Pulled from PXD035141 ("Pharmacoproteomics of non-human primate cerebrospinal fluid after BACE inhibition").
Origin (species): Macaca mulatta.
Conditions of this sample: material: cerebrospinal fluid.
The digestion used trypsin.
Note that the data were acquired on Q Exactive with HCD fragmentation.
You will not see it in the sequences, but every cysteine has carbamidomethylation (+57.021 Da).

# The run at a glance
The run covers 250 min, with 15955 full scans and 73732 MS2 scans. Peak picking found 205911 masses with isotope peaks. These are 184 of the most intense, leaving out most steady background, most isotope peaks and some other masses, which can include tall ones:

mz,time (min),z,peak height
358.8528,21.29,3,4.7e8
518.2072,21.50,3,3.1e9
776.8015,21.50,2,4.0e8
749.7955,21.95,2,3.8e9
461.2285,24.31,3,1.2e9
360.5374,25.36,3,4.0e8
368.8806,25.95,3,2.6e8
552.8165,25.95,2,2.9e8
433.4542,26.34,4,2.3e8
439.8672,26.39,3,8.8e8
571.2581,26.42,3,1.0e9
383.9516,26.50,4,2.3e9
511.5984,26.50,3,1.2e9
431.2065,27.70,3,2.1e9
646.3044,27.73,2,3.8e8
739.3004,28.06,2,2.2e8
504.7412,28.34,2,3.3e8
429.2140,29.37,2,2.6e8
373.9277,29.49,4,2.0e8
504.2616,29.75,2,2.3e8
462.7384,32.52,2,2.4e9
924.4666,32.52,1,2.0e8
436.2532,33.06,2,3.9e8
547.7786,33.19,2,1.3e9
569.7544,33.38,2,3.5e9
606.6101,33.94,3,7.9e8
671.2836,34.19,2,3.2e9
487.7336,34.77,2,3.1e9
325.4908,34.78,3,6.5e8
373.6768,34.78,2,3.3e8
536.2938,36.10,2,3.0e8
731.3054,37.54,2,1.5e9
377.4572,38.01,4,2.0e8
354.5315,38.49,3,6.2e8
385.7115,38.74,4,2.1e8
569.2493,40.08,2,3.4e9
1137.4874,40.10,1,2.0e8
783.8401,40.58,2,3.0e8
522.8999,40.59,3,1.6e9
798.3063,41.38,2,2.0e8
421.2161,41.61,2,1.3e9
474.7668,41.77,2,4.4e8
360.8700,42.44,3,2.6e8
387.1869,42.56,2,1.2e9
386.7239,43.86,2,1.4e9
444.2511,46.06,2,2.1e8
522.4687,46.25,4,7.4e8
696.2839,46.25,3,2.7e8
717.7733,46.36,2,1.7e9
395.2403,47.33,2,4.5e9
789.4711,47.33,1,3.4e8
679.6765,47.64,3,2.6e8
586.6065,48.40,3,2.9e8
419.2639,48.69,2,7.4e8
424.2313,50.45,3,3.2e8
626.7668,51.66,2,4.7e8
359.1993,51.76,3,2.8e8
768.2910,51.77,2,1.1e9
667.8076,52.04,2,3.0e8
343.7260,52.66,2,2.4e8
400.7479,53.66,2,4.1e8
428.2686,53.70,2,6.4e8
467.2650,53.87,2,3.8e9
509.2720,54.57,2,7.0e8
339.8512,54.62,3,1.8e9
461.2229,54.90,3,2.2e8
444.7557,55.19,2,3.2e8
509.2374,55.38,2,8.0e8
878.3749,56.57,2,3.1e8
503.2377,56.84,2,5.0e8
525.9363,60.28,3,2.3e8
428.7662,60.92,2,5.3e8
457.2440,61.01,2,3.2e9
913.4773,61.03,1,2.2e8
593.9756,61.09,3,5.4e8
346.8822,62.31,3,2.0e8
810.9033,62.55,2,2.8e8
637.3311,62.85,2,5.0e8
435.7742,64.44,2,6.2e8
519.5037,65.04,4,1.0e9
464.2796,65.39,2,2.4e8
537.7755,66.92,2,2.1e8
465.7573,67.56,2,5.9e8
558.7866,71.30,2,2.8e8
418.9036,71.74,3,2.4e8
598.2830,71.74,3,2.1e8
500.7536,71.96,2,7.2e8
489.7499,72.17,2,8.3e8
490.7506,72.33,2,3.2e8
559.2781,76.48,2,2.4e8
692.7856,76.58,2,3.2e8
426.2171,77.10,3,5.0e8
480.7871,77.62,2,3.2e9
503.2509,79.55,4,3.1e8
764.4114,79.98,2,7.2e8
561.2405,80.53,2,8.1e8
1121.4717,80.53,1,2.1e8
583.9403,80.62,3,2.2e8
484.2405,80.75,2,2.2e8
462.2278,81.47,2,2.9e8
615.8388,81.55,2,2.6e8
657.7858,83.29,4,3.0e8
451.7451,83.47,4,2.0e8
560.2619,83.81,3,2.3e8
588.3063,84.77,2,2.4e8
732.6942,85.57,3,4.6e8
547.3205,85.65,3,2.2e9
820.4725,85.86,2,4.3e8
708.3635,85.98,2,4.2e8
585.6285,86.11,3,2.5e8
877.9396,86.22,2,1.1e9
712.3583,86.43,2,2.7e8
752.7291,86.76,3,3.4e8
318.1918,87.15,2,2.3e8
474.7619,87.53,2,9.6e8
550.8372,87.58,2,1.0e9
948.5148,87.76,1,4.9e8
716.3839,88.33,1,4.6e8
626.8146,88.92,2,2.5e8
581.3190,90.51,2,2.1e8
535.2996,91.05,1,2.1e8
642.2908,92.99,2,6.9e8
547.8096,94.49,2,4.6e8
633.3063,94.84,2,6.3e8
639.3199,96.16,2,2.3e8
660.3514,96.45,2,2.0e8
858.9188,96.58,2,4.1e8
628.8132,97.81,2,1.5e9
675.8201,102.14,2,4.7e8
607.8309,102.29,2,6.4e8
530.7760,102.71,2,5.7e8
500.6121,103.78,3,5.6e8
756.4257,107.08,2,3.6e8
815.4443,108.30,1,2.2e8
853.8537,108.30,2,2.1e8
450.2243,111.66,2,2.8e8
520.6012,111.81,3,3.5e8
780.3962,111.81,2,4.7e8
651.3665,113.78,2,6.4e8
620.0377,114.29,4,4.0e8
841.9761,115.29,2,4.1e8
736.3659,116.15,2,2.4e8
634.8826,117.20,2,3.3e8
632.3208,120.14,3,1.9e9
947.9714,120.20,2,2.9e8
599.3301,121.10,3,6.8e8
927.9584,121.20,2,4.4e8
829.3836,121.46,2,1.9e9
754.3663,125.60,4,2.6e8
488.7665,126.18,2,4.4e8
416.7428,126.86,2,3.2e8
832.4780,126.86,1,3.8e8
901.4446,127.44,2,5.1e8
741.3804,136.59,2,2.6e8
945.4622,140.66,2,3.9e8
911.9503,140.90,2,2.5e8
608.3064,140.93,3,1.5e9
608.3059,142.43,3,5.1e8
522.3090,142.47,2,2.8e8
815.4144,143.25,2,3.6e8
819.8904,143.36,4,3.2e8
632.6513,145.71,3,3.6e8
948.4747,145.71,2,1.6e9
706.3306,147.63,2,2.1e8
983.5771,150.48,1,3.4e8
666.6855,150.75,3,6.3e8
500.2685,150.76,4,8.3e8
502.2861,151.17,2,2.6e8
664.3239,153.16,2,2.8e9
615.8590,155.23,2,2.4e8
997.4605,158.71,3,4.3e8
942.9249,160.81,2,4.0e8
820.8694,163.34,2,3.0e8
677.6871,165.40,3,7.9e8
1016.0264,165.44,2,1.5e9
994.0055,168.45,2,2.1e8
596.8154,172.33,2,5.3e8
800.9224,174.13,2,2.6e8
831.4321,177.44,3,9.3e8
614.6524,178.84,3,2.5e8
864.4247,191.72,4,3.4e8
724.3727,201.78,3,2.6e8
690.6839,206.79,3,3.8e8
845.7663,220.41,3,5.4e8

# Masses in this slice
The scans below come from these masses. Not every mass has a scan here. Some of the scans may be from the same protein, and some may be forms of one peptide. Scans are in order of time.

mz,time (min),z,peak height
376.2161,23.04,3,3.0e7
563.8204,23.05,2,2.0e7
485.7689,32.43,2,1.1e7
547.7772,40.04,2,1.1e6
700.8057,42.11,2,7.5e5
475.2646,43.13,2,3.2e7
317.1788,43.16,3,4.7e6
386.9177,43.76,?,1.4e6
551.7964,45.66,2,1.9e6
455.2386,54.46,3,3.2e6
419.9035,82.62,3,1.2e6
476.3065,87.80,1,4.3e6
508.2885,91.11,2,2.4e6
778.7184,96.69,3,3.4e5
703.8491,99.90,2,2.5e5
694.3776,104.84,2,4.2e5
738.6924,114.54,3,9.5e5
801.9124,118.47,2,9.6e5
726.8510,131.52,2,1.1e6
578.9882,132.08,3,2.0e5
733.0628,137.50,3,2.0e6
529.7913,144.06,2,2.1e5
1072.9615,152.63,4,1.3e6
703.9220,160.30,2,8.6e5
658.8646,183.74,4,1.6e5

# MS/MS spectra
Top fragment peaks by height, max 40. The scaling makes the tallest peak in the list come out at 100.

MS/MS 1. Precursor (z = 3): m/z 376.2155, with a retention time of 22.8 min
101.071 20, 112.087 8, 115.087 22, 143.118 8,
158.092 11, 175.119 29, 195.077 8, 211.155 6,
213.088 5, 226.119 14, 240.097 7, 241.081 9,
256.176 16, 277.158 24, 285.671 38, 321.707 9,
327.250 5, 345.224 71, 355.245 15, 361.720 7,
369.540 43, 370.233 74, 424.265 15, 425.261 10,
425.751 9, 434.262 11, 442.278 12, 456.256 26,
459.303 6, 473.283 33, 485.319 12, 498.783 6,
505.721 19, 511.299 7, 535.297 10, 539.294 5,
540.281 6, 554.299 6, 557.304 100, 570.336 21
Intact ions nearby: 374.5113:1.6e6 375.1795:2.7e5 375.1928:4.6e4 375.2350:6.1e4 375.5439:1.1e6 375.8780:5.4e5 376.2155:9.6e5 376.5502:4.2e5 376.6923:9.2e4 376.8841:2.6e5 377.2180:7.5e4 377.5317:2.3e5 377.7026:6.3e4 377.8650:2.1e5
Candidate: RVVSDPQGIR
How sure: 0.99
From: Lysozyme C (LYZ, P30201)
Matched peaks: 175.119 y1; 345.224 y3; 473.283 y4; 570.336 y5; 285.671 y5^2; 256.176 b2; 355.245 b3; 442.278 b4; 557.304 b5; 158.092 y1-NH3; 456.256 y4-NH3; 277.158 y5-NH3^2; 424.265 b4-H2O; 539.294 b5-H2O; 540.281 b5-NH3; 327.250 a3; 213.088 int DP; 226.119 int PQ; 101.071 imm Q; 112.087 imm R-NH3

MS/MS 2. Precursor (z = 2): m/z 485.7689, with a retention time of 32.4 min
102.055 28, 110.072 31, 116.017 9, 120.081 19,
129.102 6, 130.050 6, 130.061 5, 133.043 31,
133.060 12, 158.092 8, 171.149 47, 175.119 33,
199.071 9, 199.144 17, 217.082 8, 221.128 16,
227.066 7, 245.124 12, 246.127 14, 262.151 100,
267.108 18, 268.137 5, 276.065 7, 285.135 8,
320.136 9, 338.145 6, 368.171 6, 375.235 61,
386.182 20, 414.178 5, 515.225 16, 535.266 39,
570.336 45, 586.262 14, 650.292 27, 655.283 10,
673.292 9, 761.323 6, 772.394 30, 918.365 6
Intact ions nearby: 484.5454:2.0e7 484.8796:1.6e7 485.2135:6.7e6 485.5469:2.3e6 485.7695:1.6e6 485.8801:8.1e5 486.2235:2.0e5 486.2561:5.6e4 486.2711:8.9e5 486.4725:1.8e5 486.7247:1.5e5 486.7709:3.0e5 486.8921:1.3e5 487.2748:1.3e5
Compared with scan 1, this peptide measures about 156.10 Da lighter. Recurring here: that scan's y1 and y5. Moved by the same mass: scan 1's b3 to 199.144 (b2 here).
Candidate: VVSDPQGIR
How sure: 0.55
From: Lysozyme C (LYZ, P30201), if the peptide is right
Matched peaks: 175.119 y1; 570.336 y5; 772.394 y7; 199.144 b2; 158.092 y1-NH3; 171.149 a2
Apparently also in the isolation window: TFHEASEDCISR/3 at m/z 484.55, with 262.151 y2; 375.235 y3; 386.182 b3; 515.225 b4; 535.266 y4; 586.262 b5; 650.292 y5; 673.292 b6

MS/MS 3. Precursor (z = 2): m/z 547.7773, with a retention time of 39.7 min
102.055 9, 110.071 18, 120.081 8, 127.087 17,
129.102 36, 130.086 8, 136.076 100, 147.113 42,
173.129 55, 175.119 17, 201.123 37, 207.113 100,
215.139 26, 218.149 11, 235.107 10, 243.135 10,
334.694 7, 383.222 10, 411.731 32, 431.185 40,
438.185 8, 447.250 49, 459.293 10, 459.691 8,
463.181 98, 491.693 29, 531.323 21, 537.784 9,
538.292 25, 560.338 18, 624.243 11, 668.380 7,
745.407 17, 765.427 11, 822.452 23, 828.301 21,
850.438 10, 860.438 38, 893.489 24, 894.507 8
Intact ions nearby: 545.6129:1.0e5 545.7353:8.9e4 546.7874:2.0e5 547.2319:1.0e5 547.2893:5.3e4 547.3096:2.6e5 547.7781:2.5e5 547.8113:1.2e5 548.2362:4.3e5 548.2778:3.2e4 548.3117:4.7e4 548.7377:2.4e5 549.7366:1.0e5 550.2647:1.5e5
Candidate: none found

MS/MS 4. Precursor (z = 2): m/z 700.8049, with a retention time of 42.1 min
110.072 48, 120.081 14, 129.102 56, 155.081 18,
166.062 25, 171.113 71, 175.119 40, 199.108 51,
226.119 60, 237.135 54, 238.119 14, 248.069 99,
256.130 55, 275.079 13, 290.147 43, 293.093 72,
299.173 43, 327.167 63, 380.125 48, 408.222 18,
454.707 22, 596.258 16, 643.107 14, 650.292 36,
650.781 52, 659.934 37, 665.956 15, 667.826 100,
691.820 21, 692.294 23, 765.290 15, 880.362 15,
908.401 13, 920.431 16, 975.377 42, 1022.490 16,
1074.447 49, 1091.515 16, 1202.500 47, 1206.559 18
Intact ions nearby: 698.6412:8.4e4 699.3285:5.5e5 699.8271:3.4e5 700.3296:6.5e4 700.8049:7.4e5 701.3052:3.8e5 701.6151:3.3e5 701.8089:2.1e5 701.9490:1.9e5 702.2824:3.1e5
Candidate: TPGAVNACHISCN
How sure: 0.99
From: Lysozyme C (LYZ, P30201)
Matched peaks: 293.093 y2; 380.125 y3; 975.377 y8; 1074.447 y9; 1202.500 y11; 650.292 y12^2; 199.108 b2; 256.130 b3; 327.167 b4; 908.401 b9; 454.707 b9^2; 275.079 y2-H2O; 238.119 b3-H2O; 408.222 b5-H2O; 171.113 a2; 299.173 a4; 692.294 prec-NH3^2; 155.081 int PG; 226.119 int PGA; 248.069 int SC; 110.072 imm H

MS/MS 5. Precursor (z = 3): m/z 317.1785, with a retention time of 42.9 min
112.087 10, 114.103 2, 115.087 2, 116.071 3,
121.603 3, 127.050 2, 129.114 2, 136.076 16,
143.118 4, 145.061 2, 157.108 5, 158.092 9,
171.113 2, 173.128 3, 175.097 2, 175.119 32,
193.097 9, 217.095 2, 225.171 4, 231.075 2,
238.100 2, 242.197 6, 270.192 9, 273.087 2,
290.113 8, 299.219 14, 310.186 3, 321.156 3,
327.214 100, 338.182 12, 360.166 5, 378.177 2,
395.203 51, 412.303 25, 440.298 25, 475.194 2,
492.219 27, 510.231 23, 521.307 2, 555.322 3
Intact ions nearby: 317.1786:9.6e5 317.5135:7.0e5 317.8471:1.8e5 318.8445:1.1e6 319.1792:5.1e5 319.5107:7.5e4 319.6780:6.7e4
Candidate: RLGLDGYR
How sure: 0.99
From: Lysozyme C (LYZ, P30201)
Matched peaks: 175.119 y1; 338.182 y2; 395.203 y3; 510.231 y4; 270.192 b2; 327.214 b3; 440.298 b4; 555.322 b5; 157.108 y1-H2O; 158.092 y1-NH3; 321.156 y2-NH3; 378.177 y3-NH3; 492.219 y4-H2O; 310.186 b3-NH3; 129.114 a1; 242.197 a2; 299.219 a3; 412.303 a4; 143.118 int LG-CO; 171.113 int LG; 112.087 imm R-NH3; 136.076 imm Y

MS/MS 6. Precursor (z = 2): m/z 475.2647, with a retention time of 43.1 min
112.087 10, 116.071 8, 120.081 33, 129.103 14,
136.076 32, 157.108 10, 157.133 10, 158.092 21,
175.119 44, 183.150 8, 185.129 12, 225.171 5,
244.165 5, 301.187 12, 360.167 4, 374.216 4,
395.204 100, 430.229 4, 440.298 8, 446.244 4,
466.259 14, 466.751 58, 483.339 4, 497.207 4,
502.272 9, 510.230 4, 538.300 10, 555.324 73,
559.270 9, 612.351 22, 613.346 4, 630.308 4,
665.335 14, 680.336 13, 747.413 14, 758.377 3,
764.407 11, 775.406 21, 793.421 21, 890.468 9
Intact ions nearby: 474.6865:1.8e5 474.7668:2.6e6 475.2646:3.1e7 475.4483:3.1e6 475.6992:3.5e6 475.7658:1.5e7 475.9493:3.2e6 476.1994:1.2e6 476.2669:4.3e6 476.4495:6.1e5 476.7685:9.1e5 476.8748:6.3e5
The same neutral mass as scan 5, in a different charge state and at about the same time. The peaks in common include that scan's b4, b5, y1, y3 and y4.
Candidate: RLGLDGYR
How sure: 0.99
From: Lysozyme C (LYZ, P30201)
Matched peaks: 175.119 y1; 395.204 y3; 510.230 y4; 680.336 y6; 793.421 y7; 440.298 b4; 555.324 b5; 612.351 b6; 775.406 b7; 157.108 y1-H2O; 158.092 y1-NH3; 538.300 b5-NH3; 758.377 b7-NH3; 747.413 a7; 466.259 prec-H2O^2; 466.751 prec-NH3^2; 112.087 imm R-NH3; 136.076 imm Y

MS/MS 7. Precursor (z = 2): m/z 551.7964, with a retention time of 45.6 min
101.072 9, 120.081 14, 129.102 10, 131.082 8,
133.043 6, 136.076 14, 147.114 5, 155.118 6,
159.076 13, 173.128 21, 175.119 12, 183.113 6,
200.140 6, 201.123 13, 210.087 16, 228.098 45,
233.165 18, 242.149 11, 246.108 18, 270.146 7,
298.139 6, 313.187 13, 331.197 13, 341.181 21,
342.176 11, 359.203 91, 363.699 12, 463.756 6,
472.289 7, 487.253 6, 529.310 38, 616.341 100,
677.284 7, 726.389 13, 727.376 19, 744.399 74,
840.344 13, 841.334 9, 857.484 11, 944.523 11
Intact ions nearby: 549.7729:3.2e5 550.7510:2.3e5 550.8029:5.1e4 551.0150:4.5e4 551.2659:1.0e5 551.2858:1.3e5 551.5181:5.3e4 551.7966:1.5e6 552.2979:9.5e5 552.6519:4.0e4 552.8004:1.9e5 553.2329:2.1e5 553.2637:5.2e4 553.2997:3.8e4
Candidate: ASSLQSGIPSR
How sure: 0.99
From: Ig-like domain-containing protein (A0A5F8AUD6)
Matched peaks: 175.119 y1; 359.203 y3; 472.289 y4; 529.310 y5; 616.341 y6; 857.484 y8; 944.523 y9; 159.076 b2; 246.108 b3; 487.253 b5; 342.176 y3-NH3; 363.699 y7-H2O^2; 463.756 y9-H2O^2; 228.098 b3-H2O; 341.181 b4-H2O; 131.082 a2; 173.128 int SL-CO; 183.113 int SL-H2O; 201.123 int SL; 242.149 int LQ; 101.072 imm Q

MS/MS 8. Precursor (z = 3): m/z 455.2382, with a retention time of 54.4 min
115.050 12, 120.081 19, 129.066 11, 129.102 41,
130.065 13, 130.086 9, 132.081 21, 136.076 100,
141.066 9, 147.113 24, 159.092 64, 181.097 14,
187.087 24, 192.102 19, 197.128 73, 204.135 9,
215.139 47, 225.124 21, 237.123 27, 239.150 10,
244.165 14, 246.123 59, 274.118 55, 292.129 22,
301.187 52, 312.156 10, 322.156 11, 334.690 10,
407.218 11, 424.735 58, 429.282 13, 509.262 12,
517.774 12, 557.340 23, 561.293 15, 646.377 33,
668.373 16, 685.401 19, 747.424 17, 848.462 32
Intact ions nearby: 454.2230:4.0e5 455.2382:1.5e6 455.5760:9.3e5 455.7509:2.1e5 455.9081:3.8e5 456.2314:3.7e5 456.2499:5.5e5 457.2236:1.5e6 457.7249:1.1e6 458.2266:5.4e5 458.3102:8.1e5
Candidate: ELSWYQQKPGK
How sure: 0.99
From: a variant or close relative of Ig-like domain-containing protein (A0A5F8AUD6)
Matched peaks: 147.113 y1; 204.135 y2; 301.187 y3; 429.282 y4; 557.340 y5; 685.401 y6; 848.462 y7; 424.735 y7^2; 517.774 y8^2; 561.293 y9^2; 129.102 y1-H2O; 130.086 y1-NH3; 668.373 y6-NH3; 334.690 y6-NH3^2; 509.262 y8-NH3^2; 225.124 b2-H2O; 312.156 b3-H2O; 215.139 a2; 246.123 int SW-CO; 274.118 int SW; 292.129 int YQ; 136.076 imm Y; 159.092 imm W

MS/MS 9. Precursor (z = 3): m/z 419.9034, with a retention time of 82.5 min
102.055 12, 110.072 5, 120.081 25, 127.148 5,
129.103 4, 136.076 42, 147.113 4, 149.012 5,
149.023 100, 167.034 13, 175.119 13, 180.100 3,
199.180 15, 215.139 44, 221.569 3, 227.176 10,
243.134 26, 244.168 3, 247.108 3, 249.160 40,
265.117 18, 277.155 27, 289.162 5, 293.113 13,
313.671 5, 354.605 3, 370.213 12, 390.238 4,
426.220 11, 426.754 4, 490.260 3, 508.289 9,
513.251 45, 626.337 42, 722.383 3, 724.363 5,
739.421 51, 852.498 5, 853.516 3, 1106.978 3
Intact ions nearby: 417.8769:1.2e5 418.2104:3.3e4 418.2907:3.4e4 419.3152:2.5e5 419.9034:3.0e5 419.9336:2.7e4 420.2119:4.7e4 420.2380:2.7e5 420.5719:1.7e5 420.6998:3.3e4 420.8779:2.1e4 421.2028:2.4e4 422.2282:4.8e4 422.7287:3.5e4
Candidate: LEYLLLSHNR
How sure: 0.99
From: Insulin-like growth factor-binding protein complex acid labile subunit (IGFALS, F6Y7Q4)
Matched peaks: 175.119 y1; 289.162 y2; 426.220 y3; 513.251 y4; 626.337 y5; 313.671 y5^2; 739.421 y6; 370.213 y6^2; 852.498 y7; 426.754 y7^2; 508.289 y8^2; 243.134 b2; 722.383 y6-NH3; 215.139 a2; 199.180 int LL-CO; 227.176 int LL; 249.160 int YL-CO; 265.117 int EY-CO; 277.155 int YL; 293.113 int EY; 390.238 int YLL; 102.055 imm E; 110.072 imm H; 136.076 imm Y

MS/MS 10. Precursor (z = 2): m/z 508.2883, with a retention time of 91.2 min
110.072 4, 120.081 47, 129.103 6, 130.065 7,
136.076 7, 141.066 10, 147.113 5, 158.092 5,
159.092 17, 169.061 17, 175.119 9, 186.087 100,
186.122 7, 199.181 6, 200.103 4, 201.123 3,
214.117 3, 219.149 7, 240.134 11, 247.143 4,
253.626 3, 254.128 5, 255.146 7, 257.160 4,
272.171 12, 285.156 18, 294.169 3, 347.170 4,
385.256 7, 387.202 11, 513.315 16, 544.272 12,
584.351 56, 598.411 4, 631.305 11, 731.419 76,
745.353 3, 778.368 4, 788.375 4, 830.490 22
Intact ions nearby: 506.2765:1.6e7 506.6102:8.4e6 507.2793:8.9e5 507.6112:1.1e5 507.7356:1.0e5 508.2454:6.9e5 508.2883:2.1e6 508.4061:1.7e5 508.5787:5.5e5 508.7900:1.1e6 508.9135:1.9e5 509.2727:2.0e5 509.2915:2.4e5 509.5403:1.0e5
Candidate: ANVFAQLPR
How sure: 0.99
From: Insulin-like growth factor-binding protein complex acid labile subunit (IGFALS, F6Y7Q4)
Matched peaks: 175.119 y1; 272.171 y2; 385.256 y3; 513.315 y4; 257.160 y4^2; 584.351 y5; 731.419 y6; 830.490 y7; 186.087 b2; 285.156 b3; 255.146 y2-NH3; 169.061 b2-NH3; 158.092 a2; 186.122 int NV-CO; 200.103 int AQ; 214.117 int NV; 219.149 int VF-CO; 247.143 int VF; 347.170 int FAQ; 120.081 imm F

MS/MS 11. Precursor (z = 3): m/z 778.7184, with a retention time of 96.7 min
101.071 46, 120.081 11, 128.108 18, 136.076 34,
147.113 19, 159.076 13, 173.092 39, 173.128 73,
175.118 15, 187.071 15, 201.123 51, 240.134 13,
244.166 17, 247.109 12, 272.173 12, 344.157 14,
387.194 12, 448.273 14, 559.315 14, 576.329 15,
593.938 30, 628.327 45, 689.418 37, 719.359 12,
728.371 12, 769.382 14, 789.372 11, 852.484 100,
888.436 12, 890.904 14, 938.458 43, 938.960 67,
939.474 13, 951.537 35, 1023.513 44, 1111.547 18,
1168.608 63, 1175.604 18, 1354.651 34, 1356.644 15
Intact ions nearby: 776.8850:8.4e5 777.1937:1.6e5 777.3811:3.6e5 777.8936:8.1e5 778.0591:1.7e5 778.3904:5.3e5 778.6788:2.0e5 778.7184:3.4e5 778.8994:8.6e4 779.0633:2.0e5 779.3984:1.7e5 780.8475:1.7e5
Candidate: ASQGITN[+0.9840]DLAWYQQKPGETPK with an M+1 precursor
How sure: 0.85
From: Ig-like domain-containing protein (A0A5F8AUD6)
Matched peaks: 147.113 y1; 244.166 y2; 628.327 y6; 1175.604 y10; 888.436 y15^2; 938.960 y16^2; 159.076 b2; 344.157 b4; 101.071 imm Q; 136.076 imm Y

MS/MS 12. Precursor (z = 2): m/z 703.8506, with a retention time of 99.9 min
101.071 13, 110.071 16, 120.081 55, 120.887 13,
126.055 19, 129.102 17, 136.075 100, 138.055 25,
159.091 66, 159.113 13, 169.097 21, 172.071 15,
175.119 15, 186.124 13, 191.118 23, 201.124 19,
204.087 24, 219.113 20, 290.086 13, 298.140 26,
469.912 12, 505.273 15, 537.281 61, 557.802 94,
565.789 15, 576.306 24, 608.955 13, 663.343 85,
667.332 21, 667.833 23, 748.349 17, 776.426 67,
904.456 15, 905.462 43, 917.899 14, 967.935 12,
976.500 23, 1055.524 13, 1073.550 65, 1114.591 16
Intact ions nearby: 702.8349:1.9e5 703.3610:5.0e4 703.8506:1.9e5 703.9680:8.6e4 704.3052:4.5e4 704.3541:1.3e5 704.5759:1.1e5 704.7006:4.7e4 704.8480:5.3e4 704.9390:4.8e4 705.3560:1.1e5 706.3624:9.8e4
Candidate: AFDPAELSAASATR
How sure: 0.99
From: Beta-1,4-N-acetyl-galactosaminyltransferase 1 (B4GALNT1, A0A5F7ZP74)
Matched peaks: 175.119 y1; 505.273 y5; 576.306 y6; 663.343 y7; 776.426 y8; 905.462 y9; 976.500 y10; 1073.550 y11; 537.281 y11^2; 219.113 b2; 191.118 a2; 169.097 int PA; 201.124 int LS; 298.140 int PAE; 120.081 imm F

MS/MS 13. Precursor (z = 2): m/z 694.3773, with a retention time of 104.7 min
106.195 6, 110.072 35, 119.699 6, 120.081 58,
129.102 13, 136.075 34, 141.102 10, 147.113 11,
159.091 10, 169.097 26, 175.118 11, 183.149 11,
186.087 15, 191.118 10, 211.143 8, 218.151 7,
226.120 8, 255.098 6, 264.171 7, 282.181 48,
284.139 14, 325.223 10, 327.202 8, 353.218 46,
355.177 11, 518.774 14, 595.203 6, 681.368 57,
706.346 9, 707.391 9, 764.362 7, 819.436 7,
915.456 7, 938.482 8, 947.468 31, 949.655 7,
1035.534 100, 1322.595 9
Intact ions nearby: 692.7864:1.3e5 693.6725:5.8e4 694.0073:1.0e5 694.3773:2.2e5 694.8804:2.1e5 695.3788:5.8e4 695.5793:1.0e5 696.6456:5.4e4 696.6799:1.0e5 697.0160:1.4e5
Candidate: APLAPWAPPQSPR
How sure: 0.99
From: Beta-1,4-N-acetyl-galactosaminyltransferase 1 (B4GALNT1, A0A5F7ZP74)
Matched peaks: 175.118 y1; 681.368 y6; 938.482 y8; 1035.534 y9; 169.097 b2; 282.181 b3; 353.218 b4; 707.391 b7; 264.171 b3-H2O; 141.102 a2; 325.223 a4; 183.149 int PL-CO; 211.143 int PL; 226.120 int PQ; 284.139 int PW; 355.177 int APW; 159.091 imm W

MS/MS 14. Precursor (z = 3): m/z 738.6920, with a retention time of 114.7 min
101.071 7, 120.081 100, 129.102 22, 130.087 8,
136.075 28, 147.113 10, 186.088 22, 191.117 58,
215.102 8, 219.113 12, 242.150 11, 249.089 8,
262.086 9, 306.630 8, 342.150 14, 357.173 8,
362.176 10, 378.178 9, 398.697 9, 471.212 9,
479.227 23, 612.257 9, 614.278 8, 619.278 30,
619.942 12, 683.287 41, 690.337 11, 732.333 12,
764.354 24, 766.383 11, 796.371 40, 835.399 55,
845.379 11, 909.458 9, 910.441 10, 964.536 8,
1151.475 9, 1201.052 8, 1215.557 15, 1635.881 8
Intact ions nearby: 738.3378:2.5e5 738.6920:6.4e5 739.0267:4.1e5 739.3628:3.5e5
Candidate: HISCNALLQDNIADAVTCAK
How sure: 0.90
From: Lysozyme C (LYZ, P30201)
Matched peaks: 147.113 y1; 378.178 y3; 479.227 y4; 764.354 y7; 835.399 y8; 766.383 y14^2; 612.257 b5; 306.630 b5^2; 683.287 b6; 342.150 b6^2; 796.371 b7; 398.697 b7^2; 909.458 b8; 690.337 b12^2; 129.102 y1-H2O; 130.087 y1-NH3; 910.441 b17-NH3^2; 186.088 int NA; 242.150 int LQ; 262.086 int TC; 357.173 int LQD; 101.071 imm Q

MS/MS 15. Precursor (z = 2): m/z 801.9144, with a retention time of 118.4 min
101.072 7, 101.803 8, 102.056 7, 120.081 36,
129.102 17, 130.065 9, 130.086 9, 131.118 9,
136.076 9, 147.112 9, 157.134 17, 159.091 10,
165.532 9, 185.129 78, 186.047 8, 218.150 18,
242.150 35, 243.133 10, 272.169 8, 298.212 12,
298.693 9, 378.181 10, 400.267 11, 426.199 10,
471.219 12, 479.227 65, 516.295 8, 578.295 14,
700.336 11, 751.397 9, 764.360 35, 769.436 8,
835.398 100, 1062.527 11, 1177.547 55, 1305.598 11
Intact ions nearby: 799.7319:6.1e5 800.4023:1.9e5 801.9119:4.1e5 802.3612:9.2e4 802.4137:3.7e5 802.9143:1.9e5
Relative to scan 14, the neutral mass is about 611.24 Da lighter. Recurring here: that scan's y1, y3, y4, y7 and y8. Shifted by that mass: scan 14's b7 to 185.129 (b2 here), b8 to 298.212 (b3 here).
Candidate: ALLQDNIADAVTCAK
How sure: 0.99
From: Lysozyme C (LYZ, P30201)
Matched peaks: 147.112 y1; 218.150 y2; 378.181 y3; 479.227 y4; 578.295 y5; 764.360 y7; 835.398 y8; 1062.527 y10; 1177.547 y11; 1305.598 y12; 185.129 b2; 298.212 b3; 129.102 y1-H2O; 130.086 y1-NH3; 751.397 b7-NH3; 157.134 a2; 242.150 int LQ; 471.219 int LQDN; 101.072 imm Q

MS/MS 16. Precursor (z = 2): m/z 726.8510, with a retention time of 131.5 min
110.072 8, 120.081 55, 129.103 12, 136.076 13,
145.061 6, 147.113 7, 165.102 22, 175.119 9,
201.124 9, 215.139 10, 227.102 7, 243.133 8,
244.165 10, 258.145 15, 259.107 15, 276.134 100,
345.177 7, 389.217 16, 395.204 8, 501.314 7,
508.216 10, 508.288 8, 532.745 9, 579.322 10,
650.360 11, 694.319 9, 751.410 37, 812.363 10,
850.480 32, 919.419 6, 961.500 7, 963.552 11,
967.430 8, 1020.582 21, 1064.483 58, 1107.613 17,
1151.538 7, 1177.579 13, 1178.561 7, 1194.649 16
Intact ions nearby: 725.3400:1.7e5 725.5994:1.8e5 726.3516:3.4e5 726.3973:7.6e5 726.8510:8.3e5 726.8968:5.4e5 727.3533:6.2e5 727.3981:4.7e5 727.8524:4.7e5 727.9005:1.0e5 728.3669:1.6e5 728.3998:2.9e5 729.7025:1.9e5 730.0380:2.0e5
Candidate: FQLPSWSVCGGSK
How sure: 0.99
From: C-X-C motif chemokine 16 (CXCL16, F7AGQ0)
Matched peaks: 147.113 y1; 508.216 y5; 694.319 y7; 967.430 y9; 1064.483 y10; 532.745 y10^2; 276.134 b2; 389.217 b3; 129.103 y1-H2O; 259.107 b2-NH3; 120.081 imm F
Apparently also in the isolation window: SGLSSGLVTAALYGR/2 at m/z 726.40, with 145.061 b2; 175.119 y1; 258.145 b3; 345.177 b4; 395.204 y3; 508.288 y4; 579.322 y5; 650.360 y6; 751.410 y7; 850.480 y8; 1020.582 y10; 1107.613 y11; 1194.649 y12

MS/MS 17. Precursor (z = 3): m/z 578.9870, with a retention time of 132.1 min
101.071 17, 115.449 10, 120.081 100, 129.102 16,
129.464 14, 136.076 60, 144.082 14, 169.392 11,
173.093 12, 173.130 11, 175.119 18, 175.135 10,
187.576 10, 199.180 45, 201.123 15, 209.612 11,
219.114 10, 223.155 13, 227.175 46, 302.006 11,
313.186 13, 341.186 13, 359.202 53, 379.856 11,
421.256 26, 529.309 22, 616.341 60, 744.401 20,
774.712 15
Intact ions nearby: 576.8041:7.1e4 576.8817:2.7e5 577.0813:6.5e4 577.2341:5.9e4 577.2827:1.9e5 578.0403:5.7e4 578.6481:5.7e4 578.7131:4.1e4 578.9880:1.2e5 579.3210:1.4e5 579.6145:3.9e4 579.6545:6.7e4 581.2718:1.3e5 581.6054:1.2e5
Candidate: LLIYEASSLQSGIPSR with an M+1 precursor
How sure: 0.90
From: Ig-like domain-containing protein (A0A5F8AUD6)
Matched peaks: 175.119 y1; 359.202 y3; 529.309 y5; 616.341 y6; 744.401 y7; 227.175 b2; 199.180 a2; 173.130 int SL-CO; 201.123 int SL; 101.071 imm Q; 136.076 imm Y

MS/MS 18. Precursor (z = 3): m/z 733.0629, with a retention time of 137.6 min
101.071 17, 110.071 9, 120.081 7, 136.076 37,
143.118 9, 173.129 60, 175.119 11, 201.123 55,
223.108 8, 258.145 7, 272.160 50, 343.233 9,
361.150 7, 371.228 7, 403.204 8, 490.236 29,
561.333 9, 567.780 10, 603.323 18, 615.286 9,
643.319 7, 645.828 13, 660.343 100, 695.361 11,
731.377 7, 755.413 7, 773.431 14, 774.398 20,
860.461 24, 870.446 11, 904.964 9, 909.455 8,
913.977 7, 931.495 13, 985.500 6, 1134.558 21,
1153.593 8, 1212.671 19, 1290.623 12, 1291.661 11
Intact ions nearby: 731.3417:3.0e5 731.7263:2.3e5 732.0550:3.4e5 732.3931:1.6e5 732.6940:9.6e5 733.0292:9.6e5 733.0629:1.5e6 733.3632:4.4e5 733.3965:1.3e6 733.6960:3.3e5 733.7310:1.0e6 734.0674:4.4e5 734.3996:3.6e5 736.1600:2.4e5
Candidate: SLAVGTFAHTPALASLGLSNNR
How sure: 0.99
From: Insulin-like growth factor-binding protein complex acid labile subunit (IGFALS, F6Y7Q4)
Matched peaks: 175.119 y1; 403.204 y3; 490.236 y4; 603.323 y5; 660.343 y6; 773.431 y7; 860.461 y8; 931.495 y9; 1212.671 y12; 913.977 y18^2; 201.123 b2; 272.160 b3; 371.228 b4; 985.500 b10; 1153.593 b12; 643.319 y6-NH3; 755.413 y7-H2O; 904.964 y18-H2O^2; 173.129 a2; 343.233 a4; 258.145 int VGT; 110.071 imm H; 120.081 imm F

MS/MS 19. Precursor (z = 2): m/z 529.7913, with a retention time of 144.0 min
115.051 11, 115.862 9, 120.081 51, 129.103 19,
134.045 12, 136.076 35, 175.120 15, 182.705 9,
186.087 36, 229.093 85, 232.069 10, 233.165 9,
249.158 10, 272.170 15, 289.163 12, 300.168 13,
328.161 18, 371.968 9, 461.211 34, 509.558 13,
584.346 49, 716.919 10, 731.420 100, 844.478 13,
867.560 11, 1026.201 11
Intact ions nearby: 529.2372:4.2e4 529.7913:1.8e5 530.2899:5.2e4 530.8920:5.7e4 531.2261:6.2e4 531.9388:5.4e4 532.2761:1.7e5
Compared with scan 10, the neutral mass is about 43.01 Da heavier. Shared peaks include that scan's y1, y2, y5 and y6. Moved by the same mass: that scan's b2 to 229.093, b3 to 328.161.
Candidate: [+43.0058]-ANVFAQLPR
How sure: 0.85
From: Insulin-like growth factor-binding protein complex acid labile subunit (IGFALS, F6Y7Q4)
Matched peaks: 175.120 y1; 272.170 y2; 584.346 y5; 731.420 y6; 115.051 b1; 229.093 b2; 328.161 b3; 300.168 a3; 120.081 imm F

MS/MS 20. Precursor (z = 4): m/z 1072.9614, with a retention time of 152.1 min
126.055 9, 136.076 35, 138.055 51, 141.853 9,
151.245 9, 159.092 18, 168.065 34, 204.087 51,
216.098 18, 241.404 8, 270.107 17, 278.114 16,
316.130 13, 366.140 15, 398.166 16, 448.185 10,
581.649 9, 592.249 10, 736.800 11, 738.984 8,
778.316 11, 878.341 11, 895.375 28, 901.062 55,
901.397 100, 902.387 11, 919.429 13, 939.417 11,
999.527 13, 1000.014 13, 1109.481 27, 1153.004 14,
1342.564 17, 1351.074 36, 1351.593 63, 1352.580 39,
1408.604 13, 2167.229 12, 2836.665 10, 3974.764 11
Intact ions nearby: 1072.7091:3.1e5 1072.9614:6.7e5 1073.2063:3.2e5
Candidate: WESNYNTQATNYNPGDQSTDYGIFQIN[+0.9840]SHYWCNNGK with an M+1 precursor
How sure: 0.35
Other candidates: WESNYNTQATNYNPGDQSTDYGIFQ[+0.9840]INSHYWCNNGK with an M+1 precursor - 0.10; WESNYNTQATNYNPGDQSTDYGIFQINSHYWCNNGK with an M+2 precursor - 0.05
From: Lysozyme C (LYZ, P30201), if the peptide is right
Matched peaks (top candidate): 592.249 y5; 778.316 y6; 1109.481 y18^2; 1153.004 y19^2; 1351.593 y23^2; 901.397 y23^3; 1408.604 y24^2; 939.417 y24^3; 316.130 b2; 895.375 b7; 1342.564 y23-H2O^2; 878.341 b7-NH3; 216.098 int NT; 270.107 int PGD; 278.114 int NY; 398.166 int PGDQ; 136.076 imm Y; 159.092 imm W

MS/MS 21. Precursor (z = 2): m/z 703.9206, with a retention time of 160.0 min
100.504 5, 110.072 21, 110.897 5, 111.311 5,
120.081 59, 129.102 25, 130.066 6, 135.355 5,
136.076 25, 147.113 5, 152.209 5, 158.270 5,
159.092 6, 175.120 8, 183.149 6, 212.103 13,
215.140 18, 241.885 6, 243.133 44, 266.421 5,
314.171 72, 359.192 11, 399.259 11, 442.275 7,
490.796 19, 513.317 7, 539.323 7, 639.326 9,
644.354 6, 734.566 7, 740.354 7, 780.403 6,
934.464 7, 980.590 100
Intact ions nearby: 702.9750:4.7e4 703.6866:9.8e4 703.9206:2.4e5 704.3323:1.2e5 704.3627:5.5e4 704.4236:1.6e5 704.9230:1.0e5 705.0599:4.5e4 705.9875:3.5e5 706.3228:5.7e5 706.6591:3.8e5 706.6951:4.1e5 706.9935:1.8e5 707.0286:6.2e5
Candidate: LEALPGSLLAPLGR
How sure: 0.90
From: Insulin-like growth factor-binding protein complex acid labile subunit (IGFALS, F6Y7Q4)
Matched peaks: 175.120 y1; 442.275 y4; 513.317 y5; 980.590 y10; 490.796 y10^2; 243.133 b2; 314.171 b3; 215.140 a2; 539.323 int PGSLLA

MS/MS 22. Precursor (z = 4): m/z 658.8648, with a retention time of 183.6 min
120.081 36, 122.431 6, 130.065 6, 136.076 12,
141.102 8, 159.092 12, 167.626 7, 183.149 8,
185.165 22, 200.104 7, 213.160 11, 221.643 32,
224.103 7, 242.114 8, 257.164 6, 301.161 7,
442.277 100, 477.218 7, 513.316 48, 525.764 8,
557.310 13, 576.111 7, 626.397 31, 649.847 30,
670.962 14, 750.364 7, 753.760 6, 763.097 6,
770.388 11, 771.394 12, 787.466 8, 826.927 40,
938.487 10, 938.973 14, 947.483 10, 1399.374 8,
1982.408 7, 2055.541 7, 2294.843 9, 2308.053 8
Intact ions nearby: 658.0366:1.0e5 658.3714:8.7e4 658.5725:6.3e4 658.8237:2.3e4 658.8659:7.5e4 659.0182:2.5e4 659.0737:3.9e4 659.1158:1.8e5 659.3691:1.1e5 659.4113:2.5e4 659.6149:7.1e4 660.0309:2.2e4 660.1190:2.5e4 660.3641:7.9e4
Candidate: AFWLDVSHNRLEALPGSLLAPLGR
How sure: 0.90
From: Insulin-like growth factor-binding protein complex acid labile subunit (IGFALS, F6Y7Q4)
Matched peaks: 442.277 y4; 221.643 y4^2; 513.316 y5; 257.164 y5^2; 626.397 y6; 770.388 b13^2; 826.927 b14^2; 947.483 b17^2; 938.487 b17-H2O^2; 938.973 b17-NH3^2; 224.103 int PGS-H2O; 242.114 int PGS; 120.081 imm F; 159.092 imm W

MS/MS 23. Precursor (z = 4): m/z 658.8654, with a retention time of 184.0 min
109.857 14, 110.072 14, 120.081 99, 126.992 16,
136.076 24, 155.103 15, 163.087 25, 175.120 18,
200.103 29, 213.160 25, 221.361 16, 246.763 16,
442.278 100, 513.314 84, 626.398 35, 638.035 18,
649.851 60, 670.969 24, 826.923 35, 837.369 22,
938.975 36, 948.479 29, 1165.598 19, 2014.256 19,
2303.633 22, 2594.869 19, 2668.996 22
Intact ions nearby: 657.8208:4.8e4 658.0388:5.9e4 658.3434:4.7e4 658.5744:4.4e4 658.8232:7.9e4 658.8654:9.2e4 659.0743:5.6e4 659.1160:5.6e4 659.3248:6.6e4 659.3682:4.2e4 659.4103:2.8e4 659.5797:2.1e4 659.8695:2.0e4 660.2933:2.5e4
The same precursor as scan 22 and at about the same time. Recurring here: scan 22's b14^2, y4, y5 and y6.
Candidate: AFWLDVSHNRLEALPGSLLAPLGR
How sure: 0.60
From: Insulin-like growth factor-binding protein complex acid labile subunit (IGFALS, F6Y7Q4), if the peptide is right
Matched peaks: 175.120 y1; 442.278 y4; 513.314 y5; 626.398 y6; 826.923 b14^2; 938.975 b17-NH3^2; 110.072 imm H; 120.081 imm F

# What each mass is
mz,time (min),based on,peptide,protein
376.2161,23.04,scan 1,RVVSDPQGIR,LYZ
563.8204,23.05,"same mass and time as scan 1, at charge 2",RVVSDPQGIR,LYZ
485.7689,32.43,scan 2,VVSDPQGIR (uncertain),"LYZ, if the peptide is right"
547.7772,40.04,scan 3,no label,-
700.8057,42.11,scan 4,TPGAVNACHISCN,LYZ
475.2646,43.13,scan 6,RLGLDGYR,LYZ
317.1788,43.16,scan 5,RLGLDGYR,LYZ
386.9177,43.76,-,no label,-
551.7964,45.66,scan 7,ASSLQSGIPSR,Ig-like domain-containing protein (A0A5F8AUD6)
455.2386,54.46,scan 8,ELSWYQQKPGK,a variant or close relative of Ig-like domain-containing protein (A0A5F8AUD6)
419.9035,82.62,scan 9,LEYLLLSHNR,IGFALS
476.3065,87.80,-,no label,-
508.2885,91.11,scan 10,ANVFAQLPR,IGFALS
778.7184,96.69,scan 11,ASQGITN[+0.9840]DLAWYQQKPGETPK with an M+1 precursor,Ig-like domain-containing protein (A0A5F8AUD6)
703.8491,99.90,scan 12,AFDPAELSAASATR,B4GALNT1
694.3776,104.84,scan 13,APLAPWAPPQSPR,B4GALNT1
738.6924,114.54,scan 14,HISCNALLQDNIADAVTCAK,LYZ
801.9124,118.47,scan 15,ALLQDNIADAVTCAK,LYZ
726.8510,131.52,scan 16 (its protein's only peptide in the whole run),FQLPSWSVCGGSK,CXCL16 (rests on one peptide)
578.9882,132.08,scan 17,LLIYEASSLQSGIPSR with an M+1 precursor,Ig-like domain-containing protein (A0A5F8AUD6)
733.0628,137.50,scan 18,SLAVGTFAHTPALASLGLSNNR,IGFALS
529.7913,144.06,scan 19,[+43.0058]-ANVFAQLPR,IGFALS
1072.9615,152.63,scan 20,WESNYNTQATNYNPGDQSTDYGIFQIN[+0.9840]SHYWCNNGK with an M+1 precursor (only a guess),"LYZ, if the peptide is right"
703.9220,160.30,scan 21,LEALPGSLLAPLGR,IGFALS
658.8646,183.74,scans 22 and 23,AFWLDVSHNRLEALPGSLLAPLGR,IGFALS

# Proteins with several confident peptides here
- Scans 1, 4, 5, 6, 14 and 15: 5 peptides of Lysozyme C (LYZ, P30201). These scans cover residues 32-39 and 88-125 of its 148 residues. Scans 2 and 20 may belong here too.
- Scans 7, 8, 11 and 17: 4 peptides of Ig-like domain-containing protein (A0A5F8AUD6) or of its close relatives.
- Scans 9, 10, 18, 19, 21 and 22: 5 peptides of Insulin-like growth factor-binding protein complex acid labile subunit (IGFALS, F6Y7Q4). These scans cover residues 134-155, 233-241, 458-467 and 482-505 of its 603 residues. Scan 23 may belong here too.
- Scans 12 and 13: 2 peptides of Beta-1,4-N-acetyl-galactosaminyltransferase 1 (B4GALNT1, A0A5F7ZP74). These scans cover residues 112-124 and 182-195 of its 610 residues.